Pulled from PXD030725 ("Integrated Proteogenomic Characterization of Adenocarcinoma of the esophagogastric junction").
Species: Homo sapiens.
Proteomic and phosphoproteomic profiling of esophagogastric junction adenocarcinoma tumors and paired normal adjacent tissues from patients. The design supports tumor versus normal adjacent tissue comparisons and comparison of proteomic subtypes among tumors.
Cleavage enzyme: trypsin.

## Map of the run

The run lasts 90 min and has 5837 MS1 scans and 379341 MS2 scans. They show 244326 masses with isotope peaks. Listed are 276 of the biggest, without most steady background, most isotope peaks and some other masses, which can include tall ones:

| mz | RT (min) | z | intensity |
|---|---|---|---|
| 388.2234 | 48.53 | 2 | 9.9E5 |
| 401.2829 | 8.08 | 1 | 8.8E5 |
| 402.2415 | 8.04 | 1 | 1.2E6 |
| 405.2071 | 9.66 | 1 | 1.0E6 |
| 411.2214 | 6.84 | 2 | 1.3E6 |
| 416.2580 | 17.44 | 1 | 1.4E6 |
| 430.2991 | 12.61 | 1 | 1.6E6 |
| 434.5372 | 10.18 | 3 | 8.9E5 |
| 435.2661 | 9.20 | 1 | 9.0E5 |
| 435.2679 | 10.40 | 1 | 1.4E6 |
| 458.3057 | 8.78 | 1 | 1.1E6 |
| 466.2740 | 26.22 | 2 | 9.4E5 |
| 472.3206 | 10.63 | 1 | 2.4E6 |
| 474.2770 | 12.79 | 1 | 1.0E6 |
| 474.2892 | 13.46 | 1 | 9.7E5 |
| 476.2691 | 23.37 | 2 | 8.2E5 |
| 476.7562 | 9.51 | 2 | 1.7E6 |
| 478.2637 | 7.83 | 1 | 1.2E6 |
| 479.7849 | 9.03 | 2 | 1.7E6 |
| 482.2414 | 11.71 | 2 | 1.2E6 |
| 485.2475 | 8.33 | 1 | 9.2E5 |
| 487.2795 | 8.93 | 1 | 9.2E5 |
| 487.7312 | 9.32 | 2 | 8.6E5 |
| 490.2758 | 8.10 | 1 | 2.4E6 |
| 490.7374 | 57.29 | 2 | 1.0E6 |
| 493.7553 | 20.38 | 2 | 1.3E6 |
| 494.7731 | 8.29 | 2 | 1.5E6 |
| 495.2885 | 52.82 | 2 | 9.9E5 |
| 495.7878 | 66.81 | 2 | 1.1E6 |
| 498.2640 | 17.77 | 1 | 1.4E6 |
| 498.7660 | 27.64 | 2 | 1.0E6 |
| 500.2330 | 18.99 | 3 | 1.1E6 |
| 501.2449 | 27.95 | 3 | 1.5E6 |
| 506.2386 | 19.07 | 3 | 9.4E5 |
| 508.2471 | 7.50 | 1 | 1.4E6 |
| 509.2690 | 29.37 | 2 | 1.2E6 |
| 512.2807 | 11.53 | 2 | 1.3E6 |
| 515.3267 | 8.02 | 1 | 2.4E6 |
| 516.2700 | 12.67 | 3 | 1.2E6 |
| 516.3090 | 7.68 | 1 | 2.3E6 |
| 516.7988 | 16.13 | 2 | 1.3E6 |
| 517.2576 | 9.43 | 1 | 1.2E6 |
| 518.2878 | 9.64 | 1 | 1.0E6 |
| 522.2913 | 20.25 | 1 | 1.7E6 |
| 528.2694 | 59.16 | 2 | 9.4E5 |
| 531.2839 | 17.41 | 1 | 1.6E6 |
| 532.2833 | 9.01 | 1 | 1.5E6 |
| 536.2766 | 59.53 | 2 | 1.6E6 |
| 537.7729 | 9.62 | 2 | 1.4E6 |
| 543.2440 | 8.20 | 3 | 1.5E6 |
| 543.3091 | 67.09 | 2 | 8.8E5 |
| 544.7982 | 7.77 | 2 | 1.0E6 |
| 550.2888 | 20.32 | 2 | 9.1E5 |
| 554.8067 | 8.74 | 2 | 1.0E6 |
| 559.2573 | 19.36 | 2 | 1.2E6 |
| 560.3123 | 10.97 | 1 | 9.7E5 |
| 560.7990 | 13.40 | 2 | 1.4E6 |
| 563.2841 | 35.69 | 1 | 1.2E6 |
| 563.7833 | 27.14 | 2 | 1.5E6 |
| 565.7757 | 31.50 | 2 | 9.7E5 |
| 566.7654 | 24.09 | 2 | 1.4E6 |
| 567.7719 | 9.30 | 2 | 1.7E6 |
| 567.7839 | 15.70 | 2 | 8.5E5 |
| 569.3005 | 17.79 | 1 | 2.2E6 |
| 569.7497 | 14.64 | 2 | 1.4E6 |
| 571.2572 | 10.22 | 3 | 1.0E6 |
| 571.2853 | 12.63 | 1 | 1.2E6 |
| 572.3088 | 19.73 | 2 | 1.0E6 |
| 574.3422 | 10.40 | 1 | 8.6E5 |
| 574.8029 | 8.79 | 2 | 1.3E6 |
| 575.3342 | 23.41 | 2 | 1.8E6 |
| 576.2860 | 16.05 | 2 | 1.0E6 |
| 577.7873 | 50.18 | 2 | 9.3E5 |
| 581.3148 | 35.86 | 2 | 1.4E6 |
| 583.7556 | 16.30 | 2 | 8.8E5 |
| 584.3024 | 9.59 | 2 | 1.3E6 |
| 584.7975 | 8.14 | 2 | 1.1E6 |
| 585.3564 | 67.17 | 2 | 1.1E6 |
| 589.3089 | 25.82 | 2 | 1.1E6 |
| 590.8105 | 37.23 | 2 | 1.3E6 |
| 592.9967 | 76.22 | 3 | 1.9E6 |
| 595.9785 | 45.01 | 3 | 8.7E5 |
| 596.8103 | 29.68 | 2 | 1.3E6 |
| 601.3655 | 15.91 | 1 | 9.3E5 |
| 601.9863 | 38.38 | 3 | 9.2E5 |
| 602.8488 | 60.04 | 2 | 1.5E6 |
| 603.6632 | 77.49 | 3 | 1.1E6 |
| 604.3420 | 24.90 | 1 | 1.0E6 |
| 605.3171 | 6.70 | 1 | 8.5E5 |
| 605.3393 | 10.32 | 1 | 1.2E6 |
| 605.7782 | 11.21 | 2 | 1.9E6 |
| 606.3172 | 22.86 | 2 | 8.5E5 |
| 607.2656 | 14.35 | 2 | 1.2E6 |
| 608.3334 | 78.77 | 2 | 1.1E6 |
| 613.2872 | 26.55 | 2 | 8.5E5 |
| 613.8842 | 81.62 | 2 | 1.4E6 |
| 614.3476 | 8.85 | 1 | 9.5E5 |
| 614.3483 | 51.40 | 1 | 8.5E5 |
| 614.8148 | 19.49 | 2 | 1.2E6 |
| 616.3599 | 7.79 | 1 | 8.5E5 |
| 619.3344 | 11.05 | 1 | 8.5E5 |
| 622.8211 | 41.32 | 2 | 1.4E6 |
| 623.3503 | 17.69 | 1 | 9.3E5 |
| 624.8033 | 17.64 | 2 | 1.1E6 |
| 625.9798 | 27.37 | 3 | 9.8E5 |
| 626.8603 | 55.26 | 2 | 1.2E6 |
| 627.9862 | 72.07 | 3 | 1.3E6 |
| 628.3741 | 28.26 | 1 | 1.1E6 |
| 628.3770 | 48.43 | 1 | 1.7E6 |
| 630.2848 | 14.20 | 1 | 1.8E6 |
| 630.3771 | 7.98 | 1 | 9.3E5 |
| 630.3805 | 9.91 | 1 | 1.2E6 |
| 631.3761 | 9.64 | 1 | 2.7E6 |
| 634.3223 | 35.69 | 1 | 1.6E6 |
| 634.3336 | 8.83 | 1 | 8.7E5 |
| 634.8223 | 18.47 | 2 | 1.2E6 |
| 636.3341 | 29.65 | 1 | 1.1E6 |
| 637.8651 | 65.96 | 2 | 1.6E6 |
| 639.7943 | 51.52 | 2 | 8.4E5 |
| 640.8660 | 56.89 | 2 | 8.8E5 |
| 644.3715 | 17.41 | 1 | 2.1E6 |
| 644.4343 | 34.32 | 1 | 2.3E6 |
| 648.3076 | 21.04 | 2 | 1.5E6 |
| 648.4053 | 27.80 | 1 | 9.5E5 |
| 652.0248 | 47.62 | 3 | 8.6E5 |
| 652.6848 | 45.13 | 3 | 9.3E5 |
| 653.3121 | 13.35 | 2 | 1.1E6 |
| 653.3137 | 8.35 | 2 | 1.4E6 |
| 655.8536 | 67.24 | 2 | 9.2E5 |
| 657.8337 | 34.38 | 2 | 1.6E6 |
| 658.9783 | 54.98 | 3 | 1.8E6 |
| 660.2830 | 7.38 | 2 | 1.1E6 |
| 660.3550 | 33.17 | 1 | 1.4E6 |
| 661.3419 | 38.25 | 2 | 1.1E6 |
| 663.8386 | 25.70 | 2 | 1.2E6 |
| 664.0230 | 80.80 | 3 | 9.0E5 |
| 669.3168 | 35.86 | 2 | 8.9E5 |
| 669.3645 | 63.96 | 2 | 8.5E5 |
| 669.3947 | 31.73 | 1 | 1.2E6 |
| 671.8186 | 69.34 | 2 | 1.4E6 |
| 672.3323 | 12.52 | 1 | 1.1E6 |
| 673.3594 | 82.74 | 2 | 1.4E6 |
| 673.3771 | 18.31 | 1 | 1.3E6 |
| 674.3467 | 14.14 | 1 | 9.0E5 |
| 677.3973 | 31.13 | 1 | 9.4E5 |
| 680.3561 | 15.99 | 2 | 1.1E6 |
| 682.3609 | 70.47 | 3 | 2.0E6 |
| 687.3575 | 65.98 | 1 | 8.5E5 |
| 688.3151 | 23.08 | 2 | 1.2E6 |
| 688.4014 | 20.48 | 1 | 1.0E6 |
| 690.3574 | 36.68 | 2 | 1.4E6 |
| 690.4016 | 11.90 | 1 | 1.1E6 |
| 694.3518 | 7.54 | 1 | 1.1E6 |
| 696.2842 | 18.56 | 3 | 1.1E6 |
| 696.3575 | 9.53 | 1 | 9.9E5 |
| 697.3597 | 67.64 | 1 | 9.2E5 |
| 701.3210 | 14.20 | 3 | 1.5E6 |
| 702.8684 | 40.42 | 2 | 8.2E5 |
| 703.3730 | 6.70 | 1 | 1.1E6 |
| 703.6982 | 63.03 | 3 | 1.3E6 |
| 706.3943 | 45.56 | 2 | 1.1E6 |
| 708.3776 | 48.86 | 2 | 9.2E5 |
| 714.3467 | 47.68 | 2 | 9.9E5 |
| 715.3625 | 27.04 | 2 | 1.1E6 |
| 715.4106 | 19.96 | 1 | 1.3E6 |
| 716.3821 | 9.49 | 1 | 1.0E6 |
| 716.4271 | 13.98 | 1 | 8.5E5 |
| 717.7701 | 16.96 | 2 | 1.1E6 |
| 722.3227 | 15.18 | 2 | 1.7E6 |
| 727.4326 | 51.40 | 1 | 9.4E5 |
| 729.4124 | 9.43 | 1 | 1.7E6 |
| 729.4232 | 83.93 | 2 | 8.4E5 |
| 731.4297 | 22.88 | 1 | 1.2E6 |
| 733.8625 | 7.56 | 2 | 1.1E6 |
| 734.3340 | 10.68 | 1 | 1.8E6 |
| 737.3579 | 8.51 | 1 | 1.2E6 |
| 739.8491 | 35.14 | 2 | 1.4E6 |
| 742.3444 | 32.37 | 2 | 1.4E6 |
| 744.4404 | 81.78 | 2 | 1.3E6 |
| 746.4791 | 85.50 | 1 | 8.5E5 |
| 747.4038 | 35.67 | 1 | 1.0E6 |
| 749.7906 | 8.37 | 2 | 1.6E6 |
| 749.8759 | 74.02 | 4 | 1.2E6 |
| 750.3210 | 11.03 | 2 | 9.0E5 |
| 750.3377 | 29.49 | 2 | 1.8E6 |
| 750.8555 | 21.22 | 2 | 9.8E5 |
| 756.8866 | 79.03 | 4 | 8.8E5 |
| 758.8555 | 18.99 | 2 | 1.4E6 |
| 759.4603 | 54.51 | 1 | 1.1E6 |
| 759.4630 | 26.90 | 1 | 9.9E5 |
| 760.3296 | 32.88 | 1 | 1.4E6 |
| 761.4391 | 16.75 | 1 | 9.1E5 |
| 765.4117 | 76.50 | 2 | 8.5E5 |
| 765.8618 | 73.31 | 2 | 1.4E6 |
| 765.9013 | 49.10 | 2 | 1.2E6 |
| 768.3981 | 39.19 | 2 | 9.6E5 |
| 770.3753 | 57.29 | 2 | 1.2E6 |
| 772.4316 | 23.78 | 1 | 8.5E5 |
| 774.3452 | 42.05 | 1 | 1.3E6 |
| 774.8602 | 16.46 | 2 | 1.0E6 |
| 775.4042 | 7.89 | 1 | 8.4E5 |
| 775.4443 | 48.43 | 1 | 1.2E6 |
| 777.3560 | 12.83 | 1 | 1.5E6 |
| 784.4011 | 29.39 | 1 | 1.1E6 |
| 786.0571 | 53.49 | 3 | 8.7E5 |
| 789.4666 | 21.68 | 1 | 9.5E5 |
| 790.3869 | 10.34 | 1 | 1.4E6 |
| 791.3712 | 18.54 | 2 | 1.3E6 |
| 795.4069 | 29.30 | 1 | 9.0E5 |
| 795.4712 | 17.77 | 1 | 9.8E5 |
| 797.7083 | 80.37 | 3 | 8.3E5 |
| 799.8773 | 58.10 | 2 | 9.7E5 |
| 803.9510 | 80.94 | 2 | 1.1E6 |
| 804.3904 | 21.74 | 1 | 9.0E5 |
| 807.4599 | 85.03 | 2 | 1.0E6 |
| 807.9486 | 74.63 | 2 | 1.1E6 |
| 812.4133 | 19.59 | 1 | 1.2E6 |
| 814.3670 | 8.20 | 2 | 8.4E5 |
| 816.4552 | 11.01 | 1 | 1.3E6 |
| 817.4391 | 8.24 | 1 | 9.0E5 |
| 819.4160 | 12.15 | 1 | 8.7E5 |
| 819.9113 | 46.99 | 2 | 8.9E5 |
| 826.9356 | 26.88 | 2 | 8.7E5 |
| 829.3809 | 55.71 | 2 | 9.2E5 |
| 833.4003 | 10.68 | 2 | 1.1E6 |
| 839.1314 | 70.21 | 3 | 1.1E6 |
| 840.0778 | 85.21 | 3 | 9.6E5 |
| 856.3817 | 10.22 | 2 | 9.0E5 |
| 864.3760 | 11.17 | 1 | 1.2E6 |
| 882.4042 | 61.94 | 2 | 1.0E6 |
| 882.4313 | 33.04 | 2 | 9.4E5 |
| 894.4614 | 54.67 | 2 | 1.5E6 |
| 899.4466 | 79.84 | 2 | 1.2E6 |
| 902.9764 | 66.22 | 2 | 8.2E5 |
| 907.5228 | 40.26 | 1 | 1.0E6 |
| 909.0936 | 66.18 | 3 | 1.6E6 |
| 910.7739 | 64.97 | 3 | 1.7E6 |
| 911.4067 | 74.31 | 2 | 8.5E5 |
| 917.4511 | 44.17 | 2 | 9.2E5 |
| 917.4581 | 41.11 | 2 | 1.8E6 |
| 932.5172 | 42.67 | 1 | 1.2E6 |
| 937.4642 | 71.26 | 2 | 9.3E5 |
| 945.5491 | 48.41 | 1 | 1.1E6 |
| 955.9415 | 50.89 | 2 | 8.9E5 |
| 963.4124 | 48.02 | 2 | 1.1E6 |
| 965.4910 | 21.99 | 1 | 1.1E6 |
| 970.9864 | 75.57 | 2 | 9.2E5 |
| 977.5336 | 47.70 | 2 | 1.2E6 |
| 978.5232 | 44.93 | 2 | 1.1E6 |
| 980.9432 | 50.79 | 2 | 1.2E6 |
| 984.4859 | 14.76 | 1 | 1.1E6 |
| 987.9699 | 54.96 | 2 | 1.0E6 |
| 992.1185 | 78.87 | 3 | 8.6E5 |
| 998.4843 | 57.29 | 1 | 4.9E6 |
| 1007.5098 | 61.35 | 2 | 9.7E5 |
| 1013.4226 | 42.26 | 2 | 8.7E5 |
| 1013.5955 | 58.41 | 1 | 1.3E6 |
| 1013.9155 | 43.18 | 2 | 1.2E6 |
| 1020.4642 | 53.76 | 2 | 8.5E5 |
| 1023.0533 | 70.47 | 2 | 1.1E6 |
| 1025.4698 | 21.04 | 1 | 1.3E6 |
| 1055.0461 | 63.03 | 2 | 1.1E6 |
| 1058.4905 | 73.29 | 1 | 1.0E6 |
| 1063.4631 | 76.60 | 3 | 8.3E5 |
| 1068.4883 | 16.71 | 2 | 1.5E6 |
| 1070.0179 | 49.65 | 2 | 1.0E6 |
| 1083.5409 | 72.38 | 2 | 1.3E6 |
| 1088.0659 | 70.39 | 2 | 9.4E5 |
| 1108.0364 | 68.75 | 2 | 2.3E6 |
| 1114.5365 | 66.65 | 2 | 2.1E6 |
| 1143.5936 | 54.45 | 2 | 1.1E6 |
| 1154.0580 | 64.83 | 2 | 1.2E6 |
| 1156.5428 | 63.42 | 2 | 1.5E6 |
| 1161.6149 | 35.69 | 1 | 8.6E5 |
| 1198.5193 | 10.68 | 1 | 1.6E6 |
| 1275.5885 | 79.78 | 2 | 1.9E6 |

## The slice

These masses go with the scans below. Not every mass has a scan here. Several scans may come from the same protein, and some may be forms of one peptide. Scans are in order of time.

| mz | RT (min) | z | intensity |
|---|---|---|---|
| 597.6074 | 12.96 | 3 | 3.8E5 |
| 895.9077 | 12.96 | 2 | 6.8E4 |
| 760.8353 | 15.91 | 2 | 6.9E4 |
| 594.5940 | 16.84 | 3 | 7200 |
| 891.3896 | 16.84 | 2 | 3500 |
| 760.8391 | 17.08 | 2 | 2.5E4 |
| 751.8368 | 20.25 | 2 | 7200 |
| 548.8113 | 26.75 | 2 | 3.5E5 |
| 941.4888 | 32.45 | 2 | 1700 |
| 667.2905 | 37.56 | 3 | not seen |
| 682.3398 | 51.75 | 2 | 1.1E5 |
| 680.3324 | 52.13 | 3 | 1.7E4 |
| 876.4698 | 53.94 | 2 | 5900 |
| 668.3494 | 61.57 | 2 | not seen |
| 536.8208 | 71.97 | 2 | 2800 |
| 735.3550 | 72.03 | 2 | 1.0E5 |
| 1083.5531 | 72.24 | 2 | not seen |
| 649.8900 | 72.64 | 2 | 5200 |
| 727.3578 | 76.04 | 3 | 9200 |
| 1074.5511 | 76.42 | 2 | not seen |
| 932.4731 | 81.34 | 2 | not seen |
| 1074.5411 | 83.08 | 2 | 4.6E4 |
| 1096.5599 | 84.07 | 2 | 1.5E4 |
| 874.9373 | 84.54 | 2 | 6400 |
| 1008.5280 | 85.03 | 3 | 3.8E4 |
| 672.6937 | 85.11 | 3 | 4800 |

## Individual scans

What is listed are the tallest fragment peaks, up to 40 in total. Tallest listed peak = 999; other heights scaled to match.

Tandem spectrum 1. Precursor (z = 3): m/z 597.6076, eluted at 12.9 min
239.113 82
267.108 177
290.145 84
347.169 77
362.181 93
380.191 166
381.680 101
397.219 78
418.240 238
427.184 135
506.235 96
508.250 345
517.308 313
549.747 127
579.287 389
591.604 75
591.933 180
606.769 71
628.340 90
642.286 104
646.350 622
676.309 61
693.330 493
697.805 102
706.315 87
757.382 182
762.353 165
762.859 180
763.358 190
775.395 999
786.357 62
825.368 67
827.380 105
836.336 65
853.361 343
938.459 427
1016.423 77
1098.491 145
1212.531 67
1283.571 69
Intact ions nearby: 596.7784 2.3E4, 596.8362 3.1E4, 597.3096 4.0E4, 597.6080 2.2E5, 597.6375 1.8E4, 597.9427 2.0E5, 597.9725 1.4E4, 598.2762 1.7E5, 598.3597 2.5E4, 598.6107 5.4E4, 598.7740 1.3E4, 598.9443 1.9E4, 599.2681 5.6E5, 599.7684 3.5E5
Top hit: HELQANC[Carbamidomethyl]YEEVKDR
Assignment confidence: 0.99
Lower-ranked matches: -
Matched peaks:
y6	775.395
y5	646.350
b6	693.330
y7	938.459
b5	579.287
b4	508.250
b7	853.361
y4	517.308
y3	418.240
y12^2+ isotope	763.358
y6-H2O	757.382
prec-NH3^3+	591.933
y12^2+	762.859
b2	267.108
b3	380.191
y8	1098.491
b7^2+	427.184
y8^2+	549.747
y13^2+	827.380
y10^2+	642.286
y11-NH3^2+	697.805
b3-H2O	362.181
y5-H2O	628.340
y11^2+	706.315
y2	290.145
a2	239.113
b6^2+	347.169
b8	1016.423
prec-H2O^3+	591.604
y9^2+	606.769
y10	1283.571
y9	1212.531
a7	825.368
b7-NH3	836.336
b6-NH3	676.309

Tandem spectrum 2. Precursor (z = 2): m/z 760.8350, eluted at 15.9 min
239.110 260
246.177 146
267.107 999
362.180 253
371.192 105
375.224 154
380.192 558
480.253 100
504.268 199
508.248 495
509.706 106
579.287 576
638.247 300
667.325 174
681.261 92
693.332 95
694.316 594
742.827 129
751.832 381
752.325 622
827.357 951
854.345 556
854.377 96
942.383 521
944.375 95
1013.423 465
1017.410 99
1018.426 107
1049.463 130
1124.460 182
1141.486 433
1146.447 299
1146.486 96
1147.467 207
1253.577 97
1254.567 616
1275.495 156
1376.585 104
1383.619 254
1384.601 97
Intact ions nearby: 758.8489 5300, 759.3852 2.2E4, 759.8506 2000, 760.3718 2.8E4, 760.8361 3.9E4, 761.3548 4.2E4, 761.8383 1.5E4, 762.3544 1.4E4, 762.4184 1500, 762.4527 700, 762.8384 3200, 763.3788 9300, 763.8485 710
Compared with scan 1, the neutral mass is about 270.15 Da lighter. The peaks in common include scan 1's b2, b3, b4 and b5. Moved by the same mass: that scan's y9 to 942.383 (y7 here), y10 to 1013.423 (y8 here).
Top hit: HELQAN[Deamidated]C[Carbamidomethyl]YEEVK
Assignment confidence: 0.99
Lower-ranked matches: -
Matched peaks:
b2	267.107
y6	827.357
prec-NH3^2+	752.325
y10	1254.567
b6	694.316
b5	579.287
b3	380.192
b7	854.345
y7	942.383
b4	508.248
y8	1013.423
y9	1141.486
prec-H2O^2+	751.832
b10^2+	638.247
b9	1146.447
a2	239.110
y11	1383.619
b3-H2O	362.180
y4	504.268
y9-NH3	1124.460
y5	667.325
b10	1275.495
y3	375.224
y2	246.177
ELQ internal	371.192
a4	480.253
b8	1017.410

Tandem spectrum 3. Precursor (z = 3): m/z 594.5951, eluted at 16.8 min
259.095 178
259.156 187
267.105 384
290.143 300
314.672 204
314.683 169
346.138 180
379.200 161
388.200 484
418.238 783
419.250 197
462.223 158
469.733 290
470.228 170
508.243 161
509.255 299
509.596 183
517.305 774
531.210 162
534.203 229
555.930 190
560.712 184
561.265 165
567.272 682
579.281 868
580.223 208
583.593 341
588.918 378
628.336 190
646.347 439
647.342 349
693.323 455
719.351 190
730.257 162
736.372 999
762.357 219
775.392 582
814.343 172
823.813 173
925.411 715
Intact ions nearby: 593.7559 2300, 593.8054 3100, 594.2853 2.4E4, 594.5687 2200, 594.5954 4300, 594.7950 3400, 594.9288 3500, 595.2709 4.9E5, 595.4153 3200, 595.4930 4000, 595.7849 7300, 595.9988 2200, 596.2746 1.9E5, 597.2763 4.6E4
Relative to scan 1, the neutral mass is about 9.04 Da lighter. Recurring here: scan 1's b4, b5, b6, y2, y3, y4, y5 and y6.
Top hit: HELQANC[Trioxidation]YEEVKDR
Assignment confidence: 0.90
Lower-ranked matches: -
Matched peaks:
b5	579.281
y3	418.238
y4	517.305
y6	775.392
y6^2+	388.200
b6	693.323
y5	646.347
b2	267.105
prec-NH3^3+	588.918
y2	290.143
y7^2+	469.733
y5-H2O^2+	314.672
y5-H2O	628.336
y4^2+	259.156
y13-NH3^2+	814.343
b5-H2O	561.265
y6-H2O^2+	379.200
b4	508.243

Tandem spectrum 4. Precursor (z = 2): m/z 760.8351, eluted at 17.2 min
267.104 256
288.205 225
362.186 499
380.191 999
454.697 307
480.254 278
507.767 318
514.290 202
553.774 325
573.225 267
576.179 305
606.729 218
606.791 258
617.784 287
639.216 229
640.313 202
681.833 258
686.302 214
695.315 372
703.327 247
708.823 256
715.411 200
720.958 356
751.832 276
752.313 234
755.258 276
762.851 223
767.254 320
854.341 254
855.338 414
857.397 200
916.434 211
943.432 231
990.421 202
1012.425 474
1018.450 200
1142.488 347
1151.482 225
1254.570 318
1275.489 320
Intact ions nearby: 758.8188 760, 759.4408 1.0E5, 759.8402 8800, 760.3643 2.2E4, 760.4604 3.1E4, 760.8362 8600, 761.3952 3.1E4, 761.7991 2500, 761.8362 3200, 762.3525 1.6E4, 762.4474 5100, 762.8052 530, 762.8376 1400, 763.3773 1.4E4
Same precursor as scan 2. A modification may sit on another residue here, which would move the fragments between the two sites. Shared peaks include that scan's b2, b3, b7, b10 and y10.
Top hit: HELQ[Deamidated]ANC[Carbamidomethyl]YEEVK
Assignment confidence: 0.60
Lower-ranked matches: -
Matched peaks:
b3	380.191
b3-H2O	362.186
y8	1012.425
b10	1275.489
y10	1254.570
prec-H2O^2+	751.832
b2	267.104
b7	854.341
prec-NH3^2+	752.313

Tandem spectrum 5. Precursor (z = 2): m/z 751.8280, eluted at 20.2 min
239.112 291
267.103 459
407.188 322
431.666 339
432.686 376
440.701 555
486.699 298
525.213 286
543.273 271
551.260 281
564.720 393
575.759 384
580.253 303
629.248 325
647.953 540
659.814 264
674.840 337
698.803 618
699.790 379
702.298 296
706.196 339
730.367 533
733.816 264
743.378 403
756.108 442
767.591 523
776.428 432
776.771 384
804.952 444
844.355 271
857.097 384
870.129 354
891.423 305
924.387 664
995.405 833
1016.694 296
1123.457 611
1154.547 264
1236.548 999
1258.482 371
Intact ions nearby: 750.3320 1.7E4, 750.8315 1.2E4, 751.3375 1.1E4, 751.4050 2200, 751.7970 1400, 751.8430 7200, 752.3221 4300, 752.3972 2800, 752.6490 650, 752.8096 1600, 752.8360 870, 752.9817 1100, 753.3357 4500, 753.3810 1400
Against scan 2, the neutral mass is about 18.01 Da lighter. Recurring here: that scan's b2. Shifted by that mass, divided by the ion's charge: scan 2's b10^2+ to 629.248, y7 to 924.387, y8 to 995.405, y9 to 1123.457, y10 to 1236.548.
Top hit: HELQAN[Ammonia-loss]C[Carbamidomethyl]YEEVK
Assignment confidence: 0.65
Lower-ranked matches: -
Matched peaks:
y10	1236.548
y8	995.405
y7	924.387
y9	1123.457
b2	267.103
b9^2+	564.720
b10^2+	629.248
a2	239.112

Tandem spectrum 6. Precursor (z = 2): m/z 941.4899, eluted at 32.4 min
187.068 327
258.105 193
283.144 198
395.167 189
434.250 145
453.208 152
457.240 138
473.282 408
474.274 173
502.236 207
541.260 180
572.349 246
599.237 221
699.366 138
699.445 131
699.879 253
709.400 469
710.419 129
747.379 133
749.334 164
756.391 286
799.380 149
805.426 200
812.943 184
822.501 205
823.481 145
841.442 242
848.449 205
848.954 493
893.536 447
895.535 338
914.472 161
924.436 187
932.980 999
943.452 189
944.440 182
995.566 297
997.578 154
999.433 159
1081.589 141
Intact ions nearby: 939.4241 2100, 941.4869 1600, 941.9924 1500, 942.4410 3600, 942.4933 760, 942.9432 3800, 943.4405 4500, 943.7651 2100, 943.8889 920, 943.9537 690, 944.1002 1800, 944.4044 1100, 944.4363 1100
Top hit: ADAINSTQSTALHVAVQR
Assignment confidence: 0.99
Lower-ranked matches: -
Matched peaks:
prec-NH3^2+	932.980
y6	709.400
y8	893.536
y4	473.282
b2	187.068
y14^2+	756.391
y5	572.349
y7	822.501
y16^2+	848.449
b3	258.105
y15^2+	812.943
y10	1081.589
y13^2+	699.366
y14-H2O^2+	747.379

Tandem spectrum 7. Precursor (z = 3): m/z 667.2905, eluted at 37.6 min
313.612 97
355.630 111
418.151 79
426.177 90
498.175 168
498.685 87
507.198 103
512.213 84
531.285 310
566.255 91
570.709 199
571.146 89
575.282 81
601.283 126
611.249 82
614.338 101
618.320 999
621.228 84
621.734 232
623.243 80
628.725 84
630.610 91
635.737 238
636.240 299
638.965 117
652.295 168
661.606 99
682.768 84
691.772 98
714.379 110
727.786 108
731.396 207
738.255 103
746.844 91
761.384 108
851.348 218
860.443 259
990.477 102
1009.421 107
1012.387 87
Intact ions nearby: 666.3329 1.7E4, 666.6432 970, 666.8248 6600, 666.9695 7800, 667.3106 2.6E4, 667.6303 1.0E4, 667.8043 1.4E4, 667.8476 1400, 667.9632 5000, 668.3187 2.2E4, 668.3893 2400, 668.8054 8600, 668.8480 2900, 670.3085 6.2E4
Top hit: NPC[Carbamidomethyl]HN[Deamidated]GGLC[Carbamidomethyl]EEISQEVR
Assignment confidence: 0.65
Lower-ranked matches: N[Deamidated]PC[Carbamidomethyl]HNGGLC[Carbamidomethyl]EEISQEVR, 0.20
The site of the modification is ambiguous.
Matched peaks, taking the likeliest candidate:
y5	618.320
y4	531.285
y7	860.443
b8	851.348
y6	731.396
b10^2+	570.709
y5-NH3	601.283
y6-NH3	714.379
b7	738.255
prec-NH3^3+	661.606
b12^2+	691.772
y9-H2O^2+	566.255
b8^2+	426.177
b12-H2O^2+	682.768

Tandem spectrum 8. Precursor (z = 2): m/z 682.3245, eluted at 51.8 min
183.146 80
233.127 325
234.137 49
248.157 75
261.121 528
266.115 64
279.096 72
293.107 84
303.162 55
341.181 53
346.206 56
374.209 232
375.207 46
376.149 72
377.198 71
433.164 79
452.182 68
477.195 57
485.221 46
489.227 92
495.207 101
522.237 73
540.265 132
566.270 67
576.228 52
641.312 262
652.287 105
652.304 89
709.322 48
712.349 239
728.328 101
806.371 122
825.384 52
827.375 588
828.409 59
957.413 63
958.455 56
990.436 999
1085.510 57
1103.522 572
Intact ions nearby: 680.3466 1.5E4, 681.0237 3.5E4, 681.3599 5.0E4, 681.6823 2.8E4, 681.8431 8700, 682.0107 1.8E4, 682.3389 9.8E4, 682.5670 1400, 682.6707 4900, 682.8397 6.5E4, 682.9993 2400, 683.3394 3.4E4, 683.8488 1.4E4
Top hit: [Delta:H(2)C(2)]-YALYDATYETK
Assignment confidence: 0.80
Lower-ranked matches: -
Matched peaks:
y8	990.436
y7	827.375
y9	1103.522
b2	261.121
a2	233.127
y5	641.312
y6	712.349
b3	374.209
y4	540.265
b7-H2O	806.371
TYET internal	495.207
b5	652.304
y2	248.157
YD internal	279.096
y3	377.198
y9-H2O	1085.510
a3	346.206

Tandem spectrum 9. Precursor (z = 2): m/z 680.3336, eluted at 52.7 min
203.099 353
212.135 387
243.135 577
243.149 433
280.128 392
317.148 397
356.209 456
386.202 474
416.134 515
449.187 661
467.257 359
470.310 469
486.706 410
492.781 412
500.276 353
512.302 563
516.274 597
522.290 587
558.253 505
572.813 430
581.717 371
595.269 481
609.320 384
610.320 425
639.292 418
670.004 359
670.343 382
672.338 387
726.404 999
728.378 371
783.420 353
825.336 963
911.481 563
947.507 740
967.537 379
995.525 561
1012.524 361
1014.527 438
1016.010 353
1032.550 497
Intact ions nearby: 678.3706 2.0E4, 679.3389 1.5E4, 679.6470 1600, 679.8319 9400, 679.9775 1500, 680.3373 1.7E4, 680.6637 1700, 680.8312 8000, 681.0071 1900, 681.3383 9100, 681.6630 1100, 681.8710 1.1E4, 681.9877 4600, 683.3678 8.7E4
Top hit: EILVGDVGQTVDD
Assignment confidence: 0.99
Lower-ranked matches: -
Matched peaks:
b7	726.404
y4	449.187
b2	243.135
b5	512.302
b9	911.481
VGQT internal	386.202
b6-H2O	609.320
b10	1012.524
b8	783.420

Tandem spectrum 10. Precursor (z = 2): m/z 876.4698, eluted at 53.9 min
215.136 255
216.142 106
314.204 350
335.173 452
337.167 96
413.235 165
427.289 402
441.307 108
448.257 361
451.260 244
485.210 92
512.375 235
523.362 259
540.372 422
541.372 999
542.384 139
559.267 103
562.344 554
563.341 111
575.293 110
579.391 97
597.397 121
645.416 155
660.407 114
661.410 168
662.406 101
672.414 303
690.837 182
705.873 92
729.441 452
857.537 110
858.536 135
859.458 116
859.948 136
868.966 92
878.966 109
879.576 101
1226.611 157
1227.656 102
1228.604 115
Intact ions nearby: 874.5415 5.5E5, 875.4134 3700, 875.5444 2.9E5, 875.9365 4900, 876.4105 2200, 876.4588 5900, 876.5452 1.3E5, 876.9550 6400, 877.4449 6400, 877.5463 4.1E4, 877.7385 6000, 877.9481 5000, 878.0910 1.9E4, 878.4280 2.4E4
Top hit: no confident match

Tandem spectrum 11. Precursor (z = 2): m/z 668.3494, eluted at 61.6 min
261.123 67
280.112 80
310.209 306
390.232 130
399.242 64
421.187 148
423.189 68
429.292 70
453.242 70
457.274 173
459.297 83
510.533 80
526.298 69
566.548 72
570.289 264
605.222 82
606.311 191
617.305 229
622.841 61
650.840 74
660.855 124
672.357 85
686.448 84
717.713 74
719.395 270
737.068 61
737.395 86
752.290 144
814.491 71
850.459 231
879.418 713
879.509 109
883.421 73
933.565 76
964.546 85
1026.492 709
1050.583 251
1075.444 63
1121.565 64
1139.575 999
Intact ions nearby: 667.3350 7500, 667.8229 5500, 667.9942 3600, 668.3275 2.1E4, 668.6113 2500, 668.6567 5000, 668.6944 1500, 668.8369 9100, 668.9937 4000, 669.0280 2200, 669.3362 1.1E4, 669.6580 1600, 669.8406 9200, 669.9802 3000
Top hit: [Delta:H(2)C(2)]-AVLFC[Carbamidomethyl]LSEDKK
Assignment confidence: 0.90
Lower-ranked matches: -
Matched peaks:
y9	1139.575
y7	879.418
y8	1026.492
b3	310.209
y6	719.395
y9^2+	570.289
b5	617.305
y5	606.311
b4	457.274
LFC[Carbamidomethyl] internal	421.187
y3	390.232
y9-H2O	1121.565

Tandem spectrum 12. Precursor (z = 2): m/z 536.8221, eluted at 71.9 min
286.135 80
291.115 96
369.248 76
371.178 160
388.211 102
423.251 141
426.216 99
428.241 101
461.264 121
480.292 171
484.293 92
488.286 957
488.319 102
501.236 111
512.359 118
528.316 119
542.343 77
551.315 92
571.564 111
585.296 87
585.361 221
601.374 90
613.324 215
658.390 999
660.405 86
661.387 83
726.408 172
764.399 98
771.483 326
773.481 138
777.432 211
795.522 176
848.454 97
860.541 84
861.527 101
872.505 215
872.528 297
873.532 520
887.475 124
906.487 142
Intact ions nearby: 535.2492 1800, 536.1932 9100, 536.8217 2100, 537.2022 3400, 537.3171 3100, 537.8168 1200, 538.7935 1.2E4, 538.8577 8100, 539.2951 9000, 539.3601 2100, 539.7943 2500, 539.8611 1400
Top hit: SLTLGIPMLK
Assignment confidence: 0.99
Lower-ranked matches: -
Matched peaks:
y6	658.390
y4	488.286
y7	771.483
y8	872.528
b6	585.361
prec-NH3^2+	528.316
y5	601.374

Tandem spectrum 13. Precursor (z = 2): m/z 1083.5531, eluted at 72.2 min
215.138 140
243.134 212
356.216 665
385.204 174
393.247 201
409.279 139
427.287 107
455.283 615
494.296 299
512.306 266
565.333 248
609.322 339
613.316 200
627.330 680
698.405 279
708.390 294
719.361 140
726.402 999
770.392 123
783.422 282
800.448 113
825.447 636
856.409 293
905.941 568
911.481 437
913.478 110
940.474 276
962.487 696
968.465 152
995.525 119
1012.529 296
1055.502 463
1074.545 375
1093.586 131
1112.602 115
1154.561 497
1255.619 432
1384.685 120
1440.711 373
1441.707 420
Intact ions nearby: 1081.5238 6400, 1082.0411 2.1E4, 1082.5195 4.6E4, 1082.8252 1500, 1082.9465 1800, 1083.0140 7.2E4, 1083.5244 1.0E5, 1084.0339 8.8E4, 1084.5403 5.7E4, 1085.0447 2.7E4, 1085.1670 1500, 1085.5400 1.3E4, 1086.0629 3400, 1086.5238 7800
Compared with scan 9, this peptide measures about 806.44 Da heavier. The peaks in common include that scan's b2, b5, b7, b8, b9 and b10. Moved by the same mass: scan 9's y4 to 1255.619 (y11 here).
Top hit: EILVGDVGQTVDDPYATFVK
Assignment confidence: 0.99
Lower-ranked matches: -
Matched peaks:
b7	726.402
y18^2+	962.487
b6	627.330
b3	356.216
y7	825.447
b4	455.283
y17^2+	905.941
y10	1154.561
y9	1055.502
b9	911.481
y11	1255.619
prec-H2O^2+	1074.545
b6-H2O	609.322
y4	494.296
b10	1012.529
b7-H2O	708.390
y16^2+	856.409
b8	783.422
a7	698.405
y8	940.474
b5	512.306
y5	565.333
b2	243.134
y3	393.247
LVGD internal	385.204
a2	215.138
b11-H2O	1093.586
y14^2+	770.392
a4	427.287

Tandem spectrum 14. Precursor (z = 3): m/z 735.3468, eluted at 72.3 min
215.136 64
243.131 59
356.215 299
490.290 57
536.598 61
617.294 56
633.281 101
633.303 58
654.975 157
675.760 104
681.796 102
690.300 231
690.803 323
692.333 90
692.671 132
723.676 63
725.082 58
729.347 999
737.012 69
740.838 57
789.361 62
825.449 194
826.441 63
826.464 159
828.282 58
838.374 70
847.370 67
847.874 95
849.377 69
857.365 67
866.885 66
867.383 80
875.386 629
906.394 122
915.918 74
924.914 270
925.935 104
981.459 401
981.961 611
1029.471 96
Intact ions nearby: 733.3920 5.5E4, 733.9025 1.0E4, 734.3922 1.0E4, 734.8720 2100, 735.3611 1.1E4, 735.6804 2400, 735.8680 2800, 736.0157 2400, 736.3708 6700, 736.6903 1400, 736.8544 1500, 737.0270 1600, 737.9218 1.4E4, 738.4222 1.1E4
Top hit: EILVGDVGQTVDDPYATFVK, carrying a calcium ion in place of two protons (+37.947 Da) at an undetermined site
Assignment confidence: 0.40
Lower-ranked matches: -
Matched peaks:
prec-H2O^3+	729.347
y16^2+	875.386
y18^2+ isotope	981.961
y18^2+	981.459
b3	356.215
y17^2+	924.914
y7	825.449
y19-NH3^2+	1029.471
y12^2+	692.333
y16-NH3^2+ isotope	867.383
y17-H2O^2+	915.918
y15-NH3^2+	838.374
y16-NH3^2+	866.885
a2	215.136
b2	243.131

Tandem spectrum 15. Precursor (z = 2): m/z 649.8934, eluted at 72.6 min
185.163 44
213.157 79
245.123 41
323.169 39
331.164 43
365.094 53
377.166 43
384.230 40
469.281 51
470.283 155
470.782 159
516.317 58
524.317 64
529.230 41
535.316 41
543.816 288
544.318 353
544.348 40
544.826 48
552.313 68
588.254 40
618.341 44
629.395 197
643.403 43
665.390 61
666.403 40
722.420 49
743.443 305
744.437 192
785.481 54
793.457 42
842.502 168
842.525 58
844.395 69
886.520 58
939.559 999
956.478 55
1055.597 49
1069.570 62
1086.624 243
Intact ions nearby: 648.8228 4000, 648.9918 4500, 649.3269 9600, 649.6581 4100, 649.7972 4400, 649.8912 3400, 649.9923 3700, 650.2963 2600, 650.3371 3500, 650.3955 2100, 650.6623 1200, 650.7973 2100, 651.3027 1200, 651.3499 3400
Top hit: VLFPVNLQLGAK
Assignment confidence: 0.99
Lower-ranked matches: -
Matched peaks:
y9	939.559
y10^2+ isotope	544.318
y7	743.443
y10^2+	543.816
y10	1086.624
y6	629.395
y8	842.502
y9^2+ isotope	470.782
y9^2+	470.283
b2	213.157
PVNLQ internal	552.313
PVNLQL internal	665.390
y5	516.317
a2	185.163

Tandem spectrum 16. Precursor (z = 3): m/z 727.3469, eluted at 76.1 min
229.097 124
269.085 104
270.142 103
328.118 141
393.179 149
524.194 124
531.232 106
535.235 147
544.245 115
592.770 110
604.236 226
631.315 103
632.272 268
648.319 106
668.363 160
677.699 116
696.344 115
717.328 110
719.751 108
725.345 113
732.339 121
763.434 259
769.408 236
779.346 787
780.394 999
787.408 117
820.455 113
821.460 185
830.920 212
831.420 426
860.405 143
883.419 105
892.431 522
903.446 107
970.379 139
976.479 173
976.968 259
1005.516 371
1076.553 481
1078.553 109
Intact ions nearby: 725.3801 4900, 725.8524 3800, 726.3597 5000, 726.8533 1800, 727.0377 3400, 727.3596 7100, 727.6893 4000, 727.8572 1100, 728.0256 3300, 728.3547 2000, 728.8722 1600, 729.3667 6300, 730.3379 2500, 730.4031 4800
Top hit: NNSGFTPADTVAIIFC[Carbamidomethyl]STHK
Assignment confidence: 0.90
Lower-ranked matches: -
Matched peaks:
y14^2+	780.394
y6	779.346
y7	892.431
y9	1076.553
y8	1005.516
y5	632.272
b6-NH3	604.236
y15^2+	830.920
y18^2+	976.479
SGFT internal	393.179
y12^2+	696.344
TPA internal	270.142

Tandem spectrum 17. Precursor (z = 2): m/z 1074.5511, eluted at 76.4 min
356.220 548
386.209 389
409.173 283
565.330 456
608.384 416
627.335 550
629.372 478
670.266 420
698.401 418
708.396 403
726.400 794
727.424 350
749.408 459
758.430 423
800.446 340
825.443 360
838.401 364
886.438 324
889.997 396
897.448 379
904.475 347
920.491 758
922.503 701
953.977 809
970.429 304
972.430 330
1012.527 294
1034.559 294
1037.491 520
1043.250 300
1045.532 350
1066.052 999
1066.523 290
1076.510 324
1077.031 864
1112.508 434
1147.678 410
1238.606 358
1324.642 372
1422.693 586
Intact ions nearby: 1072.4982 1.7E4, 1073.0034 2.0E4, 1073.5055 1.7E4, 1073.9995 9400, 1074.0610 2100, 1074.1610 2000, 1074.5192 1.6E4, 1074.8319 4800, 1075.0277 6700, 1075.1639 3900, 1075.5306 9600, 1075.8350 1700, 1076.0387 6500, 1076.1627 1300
Top hit: EILVGDVGQTVD[Dehydrated]DPYATFVK
Assignment confidence: 0.20
Lower-ranked matches: EILVGDVGQTVDD[Dehydrated]PYATFVK, 0.20
The site of the modification is ambiguous.
Matched peaks, taking the likeliest candidate:
prec-NH3^2+	1066.052
b7	726.400
y13	1422.693
b6	627.335
b3	356.220
y9	1037.491
y5	565.330
a7	698.401
b7-H2O	708.396
y16-H2O^2+	838.401
y7	825.443
b10	1012.527
VD[Dehydrated]DP internal	409.173

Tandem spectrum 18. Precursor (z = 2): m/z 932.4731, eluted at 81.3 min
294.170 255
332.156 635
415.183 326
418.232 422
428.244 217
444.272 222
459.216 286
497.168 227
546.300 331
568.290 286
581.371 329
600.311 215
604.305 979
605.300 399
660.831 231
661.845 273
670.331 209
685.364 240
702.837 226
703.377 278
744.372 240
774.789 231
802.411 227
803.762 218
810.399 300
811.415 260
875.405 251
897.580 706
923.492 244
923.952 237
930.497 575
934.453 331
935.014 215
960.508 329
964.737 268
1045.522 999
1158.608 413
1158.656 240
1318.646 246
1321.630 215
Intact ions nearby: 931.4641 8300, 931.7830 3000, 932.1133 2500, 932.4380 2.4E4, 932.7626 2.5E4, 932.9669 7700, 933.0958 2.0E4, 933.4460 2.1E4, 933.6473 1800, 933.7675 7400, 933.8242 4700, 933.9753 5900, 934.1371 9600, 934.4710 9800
Top hit: PFSITC[Carbamidomethyl]LDNLVWSSPK
Assignment confidence: 0.98
Lower-ranked matches: -
Matched peaks:
y9	1045.522
y5	604.305
b3	332.156
y8	930.497
y4	418.232
y10	1158.608
b5	546.300
y14^2+	810.399
y6	703.377
y11	1318.646
y6-H2O	685.364
prec-NH3^2+	923.952

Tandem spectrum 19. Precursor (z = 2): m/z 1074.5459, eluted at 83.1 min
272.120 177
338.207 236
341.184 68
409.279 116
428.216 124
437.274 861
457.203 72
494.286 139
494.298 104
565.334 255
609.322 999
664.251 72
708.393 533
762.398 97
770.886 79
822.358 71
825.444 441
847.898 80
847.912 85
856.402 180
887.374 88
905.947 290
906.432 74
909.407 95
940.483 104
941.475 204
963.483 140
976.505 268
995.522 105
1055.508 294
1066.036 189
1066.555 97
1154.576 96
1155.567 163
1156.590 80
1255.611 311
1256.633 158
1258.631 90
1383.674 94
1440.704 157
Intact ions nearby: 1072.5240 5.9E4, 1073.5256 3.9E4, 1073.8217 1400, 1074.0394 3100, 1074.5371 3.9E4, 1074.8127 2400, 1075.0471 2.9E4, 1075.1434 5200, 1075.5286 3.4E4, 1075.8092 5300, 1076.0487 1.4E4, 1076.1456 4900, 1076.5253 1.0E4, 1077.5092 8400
Against scan 13, the neutral mass is about 18.01 Da lighter. The peaks in common include scan 13's y5, y7, y8, y9, y10, y11, y16^2+ and y17^2+. Moved by the same mass: scan 13's b3 to 338.207, b4 to 437.274, b5 to 494.298, b6 to 609.322, b7 to 708.393.
Top hit: [Glu->pyro-Glu]-EILVGDVGQTVDDPYATFVK
Assignment confidence: 0.75
Lower-ranked matches: -
Matched peaks:
b6	609.322
b4	437.274
b7	708.393
y7	825.444
y11	1255.611
y9	1055.508
y17^2+	905.947
b10-H2O	976.505
y5	565.334
b3	338.207
prec-NH3^2+	1066.036
y16^2+	856.402
y13	1440.704
a4	409.279
b5	494.298
y8	940.483
y10	1154.576
y12	1383.674
y16-NH3^2+	847.898

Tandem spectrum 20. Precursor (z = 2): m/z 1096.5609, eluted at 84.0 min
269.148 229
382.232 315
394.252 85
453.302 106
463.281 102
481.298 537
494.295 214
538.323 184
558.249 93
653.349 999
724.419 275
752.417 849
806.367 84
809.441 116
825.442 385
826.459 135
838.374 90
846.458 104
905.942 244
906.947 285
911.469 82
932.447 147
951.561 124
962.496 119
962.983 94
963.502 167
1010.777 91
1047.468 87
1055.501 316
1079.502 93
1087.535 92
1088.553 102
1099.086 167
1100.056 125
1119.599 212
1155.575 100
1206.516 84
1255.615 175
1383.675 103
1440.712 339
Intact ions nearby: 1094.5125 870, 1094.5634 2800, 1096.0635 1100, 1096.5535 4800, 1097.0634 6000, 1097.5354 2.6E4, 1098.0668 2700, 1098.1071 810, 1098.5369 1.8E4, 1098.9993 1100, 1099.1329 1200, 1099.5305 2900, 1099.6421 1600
Relative to scan 13, the neutral mass is about 26.02 Da heavier. The peaks in common include that scan's y4, y7, y9, y11, y17^2+ and y18^2+. Shifted by that mass: scan 13's b2 to 269.148, b3 to 382.232, b4 to 481.298, b5 to 538.323, b6 to 653.349.
Top hit: [Delta:H(2)C(2)]-EILVGDVGQTVDDPYATFVK
Assignment confidence: 0.90
Lower-ranked matches: -
Matched peaks:
b6	653.349
b7	752.417
b4	481.298
y7	825.442
y13	1440.712
y9	1055.501
b3	382.232
a7	724.419
y17^2+	905.942
b2	269.148
y4	494.295
b11-H2O	1119.599
b5	538.323
y11	1255.615
y18^2+	962.496
b8	809.441
a4	453.302
y12	1383.675

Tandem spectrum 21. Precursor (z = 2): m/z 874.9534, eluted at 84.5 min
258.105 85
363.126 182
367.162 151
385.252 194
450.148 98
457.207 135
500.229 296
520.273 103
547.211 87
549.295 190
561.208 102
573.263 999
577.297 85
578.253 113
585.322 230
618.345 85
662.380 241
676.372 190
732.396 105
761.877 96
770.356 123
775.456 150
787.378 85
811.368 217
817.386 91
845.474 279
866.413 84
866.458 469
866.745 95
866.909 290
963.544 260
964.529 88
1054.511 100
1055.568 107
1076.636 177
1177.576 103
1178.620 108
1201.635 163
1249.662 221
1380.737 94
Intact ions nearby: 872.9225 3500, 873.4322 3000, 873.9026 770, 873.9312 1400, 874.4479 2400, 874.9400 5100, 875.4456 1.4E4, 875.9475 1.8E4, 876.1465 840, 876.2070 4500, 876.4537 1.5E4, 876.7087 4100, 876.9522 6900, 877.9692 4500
Top hit: KEDLVFIFWAPESAP
Assignment confidence: 0.85
Lower-ranked matches: -
Matched peaks:
y5	500.229
b7	845.474
b5	585.322
b10	1249.662
b9	1178.620
b6	732.396

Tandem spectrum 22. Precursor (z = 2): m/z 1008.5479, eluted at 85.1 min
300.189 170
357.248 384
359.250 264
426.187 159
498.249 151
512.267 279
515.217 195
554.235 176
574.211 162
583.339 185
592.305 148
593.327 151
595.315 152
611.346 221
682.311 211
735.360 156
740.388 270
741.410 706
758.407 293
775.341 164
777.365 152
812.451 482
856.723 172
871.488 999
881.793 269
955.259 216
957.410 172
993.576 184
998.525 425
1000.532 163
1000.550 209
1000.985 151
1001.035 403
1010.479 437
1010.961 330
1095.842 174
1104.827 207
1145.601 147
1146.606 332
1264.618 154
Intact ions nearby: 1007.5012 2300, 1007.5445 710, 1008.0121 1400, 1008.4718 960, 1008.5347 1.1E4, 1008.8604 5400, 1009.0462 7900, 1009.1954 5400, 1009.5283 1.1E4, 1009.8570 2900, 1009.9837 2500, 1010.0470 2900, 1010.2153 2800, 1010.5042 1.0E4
Top hit: unknown

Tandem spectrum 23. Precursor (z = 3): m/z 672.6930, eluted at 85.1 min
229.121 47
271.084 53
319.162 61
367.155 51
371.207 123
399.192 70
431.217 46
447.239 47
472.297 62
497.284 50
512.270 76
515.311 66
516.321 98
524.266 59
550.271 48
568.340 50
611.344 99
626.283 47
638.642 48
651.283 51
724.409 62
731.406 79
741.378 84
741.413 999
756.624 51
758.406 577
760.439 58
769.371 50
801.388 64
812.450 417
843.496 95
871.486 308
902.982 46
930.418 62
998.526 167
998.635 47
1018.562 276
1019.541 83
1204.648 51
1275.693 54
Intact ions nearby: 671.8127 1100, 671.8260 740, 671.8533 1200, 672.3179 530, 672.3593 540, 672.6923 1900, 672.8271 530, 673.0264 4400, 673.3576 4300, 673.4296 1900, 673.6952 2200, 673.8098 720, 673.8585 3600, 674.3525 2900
Top hit: [Delta:H(2)C(2)]-KEDLVFIFWAPESAPLK
Assignment confidence: 0.50
Lower-ranked matches: -
Matched peaks:
y7	741.413
b6	758.406
y8	812.450
b7	871.486
b8	1018.562
y9	998.526
y7^2+	371.207
b5	611.344
a7	843.496
b6-NH3	741.378
b4	512.270
b3	399.192
y5	515.311
b10	1275.693
b9	1204.648
IFW internal	447.239

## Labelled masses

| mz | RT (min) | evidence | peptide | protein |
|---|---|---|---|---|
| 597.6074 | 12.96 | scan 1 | HELQANC[Carbamidomethyl]YEEVKDR | CFL1 |
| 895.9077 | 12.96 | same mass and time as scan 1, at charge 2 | HELQANC[Carbamidomethyl]YEEVKDR | CFL1 |
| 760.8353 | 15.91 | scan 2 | HELQAN[Deamidated]C[Carbamidomethyl]YEEVK | CFL1 |
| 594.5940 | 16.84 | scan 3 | HELQANC[Trioxidation]YEEVKDR | CFL1 |
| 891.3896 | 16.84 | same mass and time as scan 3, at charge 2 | HELQANC[Trioxidation]YEEVKDR | CFL1 |
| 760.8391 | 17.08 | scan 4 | HELQ[Deamidated]ANC[Carbamidomethyl]YEEVK (uncertain) | CFL1, if the peptide is right |
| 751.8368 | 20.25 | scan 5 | HELQAN[Ammonia-loss]C[Carbamidomethyl]YEEVK (uncertain) | CFL1, if the peptide is right |
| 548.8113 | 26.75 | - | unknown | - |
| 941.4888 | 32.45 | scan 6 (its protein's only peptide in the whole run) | ADAINSTQSTALHVAVQR | MIB2 (rests on one peptide) |
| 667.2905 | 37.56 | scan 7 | NPC[Carbamidomethyl]HN[Deamidated]GGLC[Carbamidomethyl]EEISQEVR (site uncertain) | MFGE8 |
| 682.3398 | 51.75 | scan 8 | [Delta:H(2)C(2)]-YALYDATYETK (uncertain) | CFL1 (or a close relative), if the peptide is right |
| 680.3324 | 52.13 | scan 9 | EILVGDVGQTVDD | CFL1 |
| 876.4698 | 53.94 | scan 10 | unknown | - |
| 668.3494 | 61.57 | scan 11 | [Delta:H(2)C(2)]-AVLFC[Carbamidomethyl]LSEDKK | CFL1 |
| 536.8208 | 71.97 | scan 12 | SLTLGIPMLK | SLC10A7 |
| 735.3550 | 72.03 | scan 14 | EILVGDVGQTVDDPYATFVK with a calcium ion in place of two protons (+37.947 Da); the site is not settled (only a guess) | CFL1, if the peptide is right |
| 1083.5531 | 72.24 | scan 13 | EILVGDVGQTVDDPYATFVK | CFL1 |
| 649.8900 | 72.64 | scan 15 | VLFPVNLQLGAK | CR1 |
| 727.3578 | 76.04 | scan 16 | NNSGFTPADTVAIIFC[Carbamidomethyl]STHK | SLC10A7 |
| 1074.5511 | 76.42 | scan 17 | EILVGDVGQTVD[Dehydrated]DPYATFVK (only a guess) | CFL1, if the peptide is right |
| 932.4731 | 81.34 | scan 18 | PFSITC[Carbamidomethyl]LDNLVWSSPK | CR1 |
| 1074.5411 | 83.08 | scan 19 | [Glu->pyro-Glu]-EILVGDVGQTVDDPYATFVK (uncertain) | CFL1, if the peptide is right |
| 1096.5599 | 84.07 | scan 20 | [Delta:H(2)C(2)]-EILVGDVGQTVDDPYATFVK | CFL1 |
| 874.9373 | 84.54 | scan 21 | KEDLVFIFWAPESAP | CFL1 (or a close relative) |
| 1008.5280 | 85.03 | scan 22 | unknown | - |
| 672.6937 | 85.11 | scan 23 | [Delta:H(2)C(2)]-KEDLVFIFWAPESAPLK (only a guess) | CFL1 (or a close relative), if the peptide is right |

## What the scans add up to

- Scans 1, 2, 3, 9, 11, 13, 20 and 21: 6 peptides of Cofilin-1 (CFL1, P23528). These scans cover residues 35-45, 54-73, 96-110 and 133-146 of its 166 residues. 1 of the peptides could also come from a close relative. Scans 4, 5, 8, 14, 17, 19 and 23 may belong here too.
- Scans 12 and 16: 2 peptides of Sodium/bile acid cotransporter 7 (SLC10A7, Q0GE19). These scans cover residues 259-288 of its 340 residues.
- Scans 15 and 18: 2 peptides of Complement receptor type 1 (CR1, P17927). These scans cover residues 370-381 and 531-546 of its 2039 residues.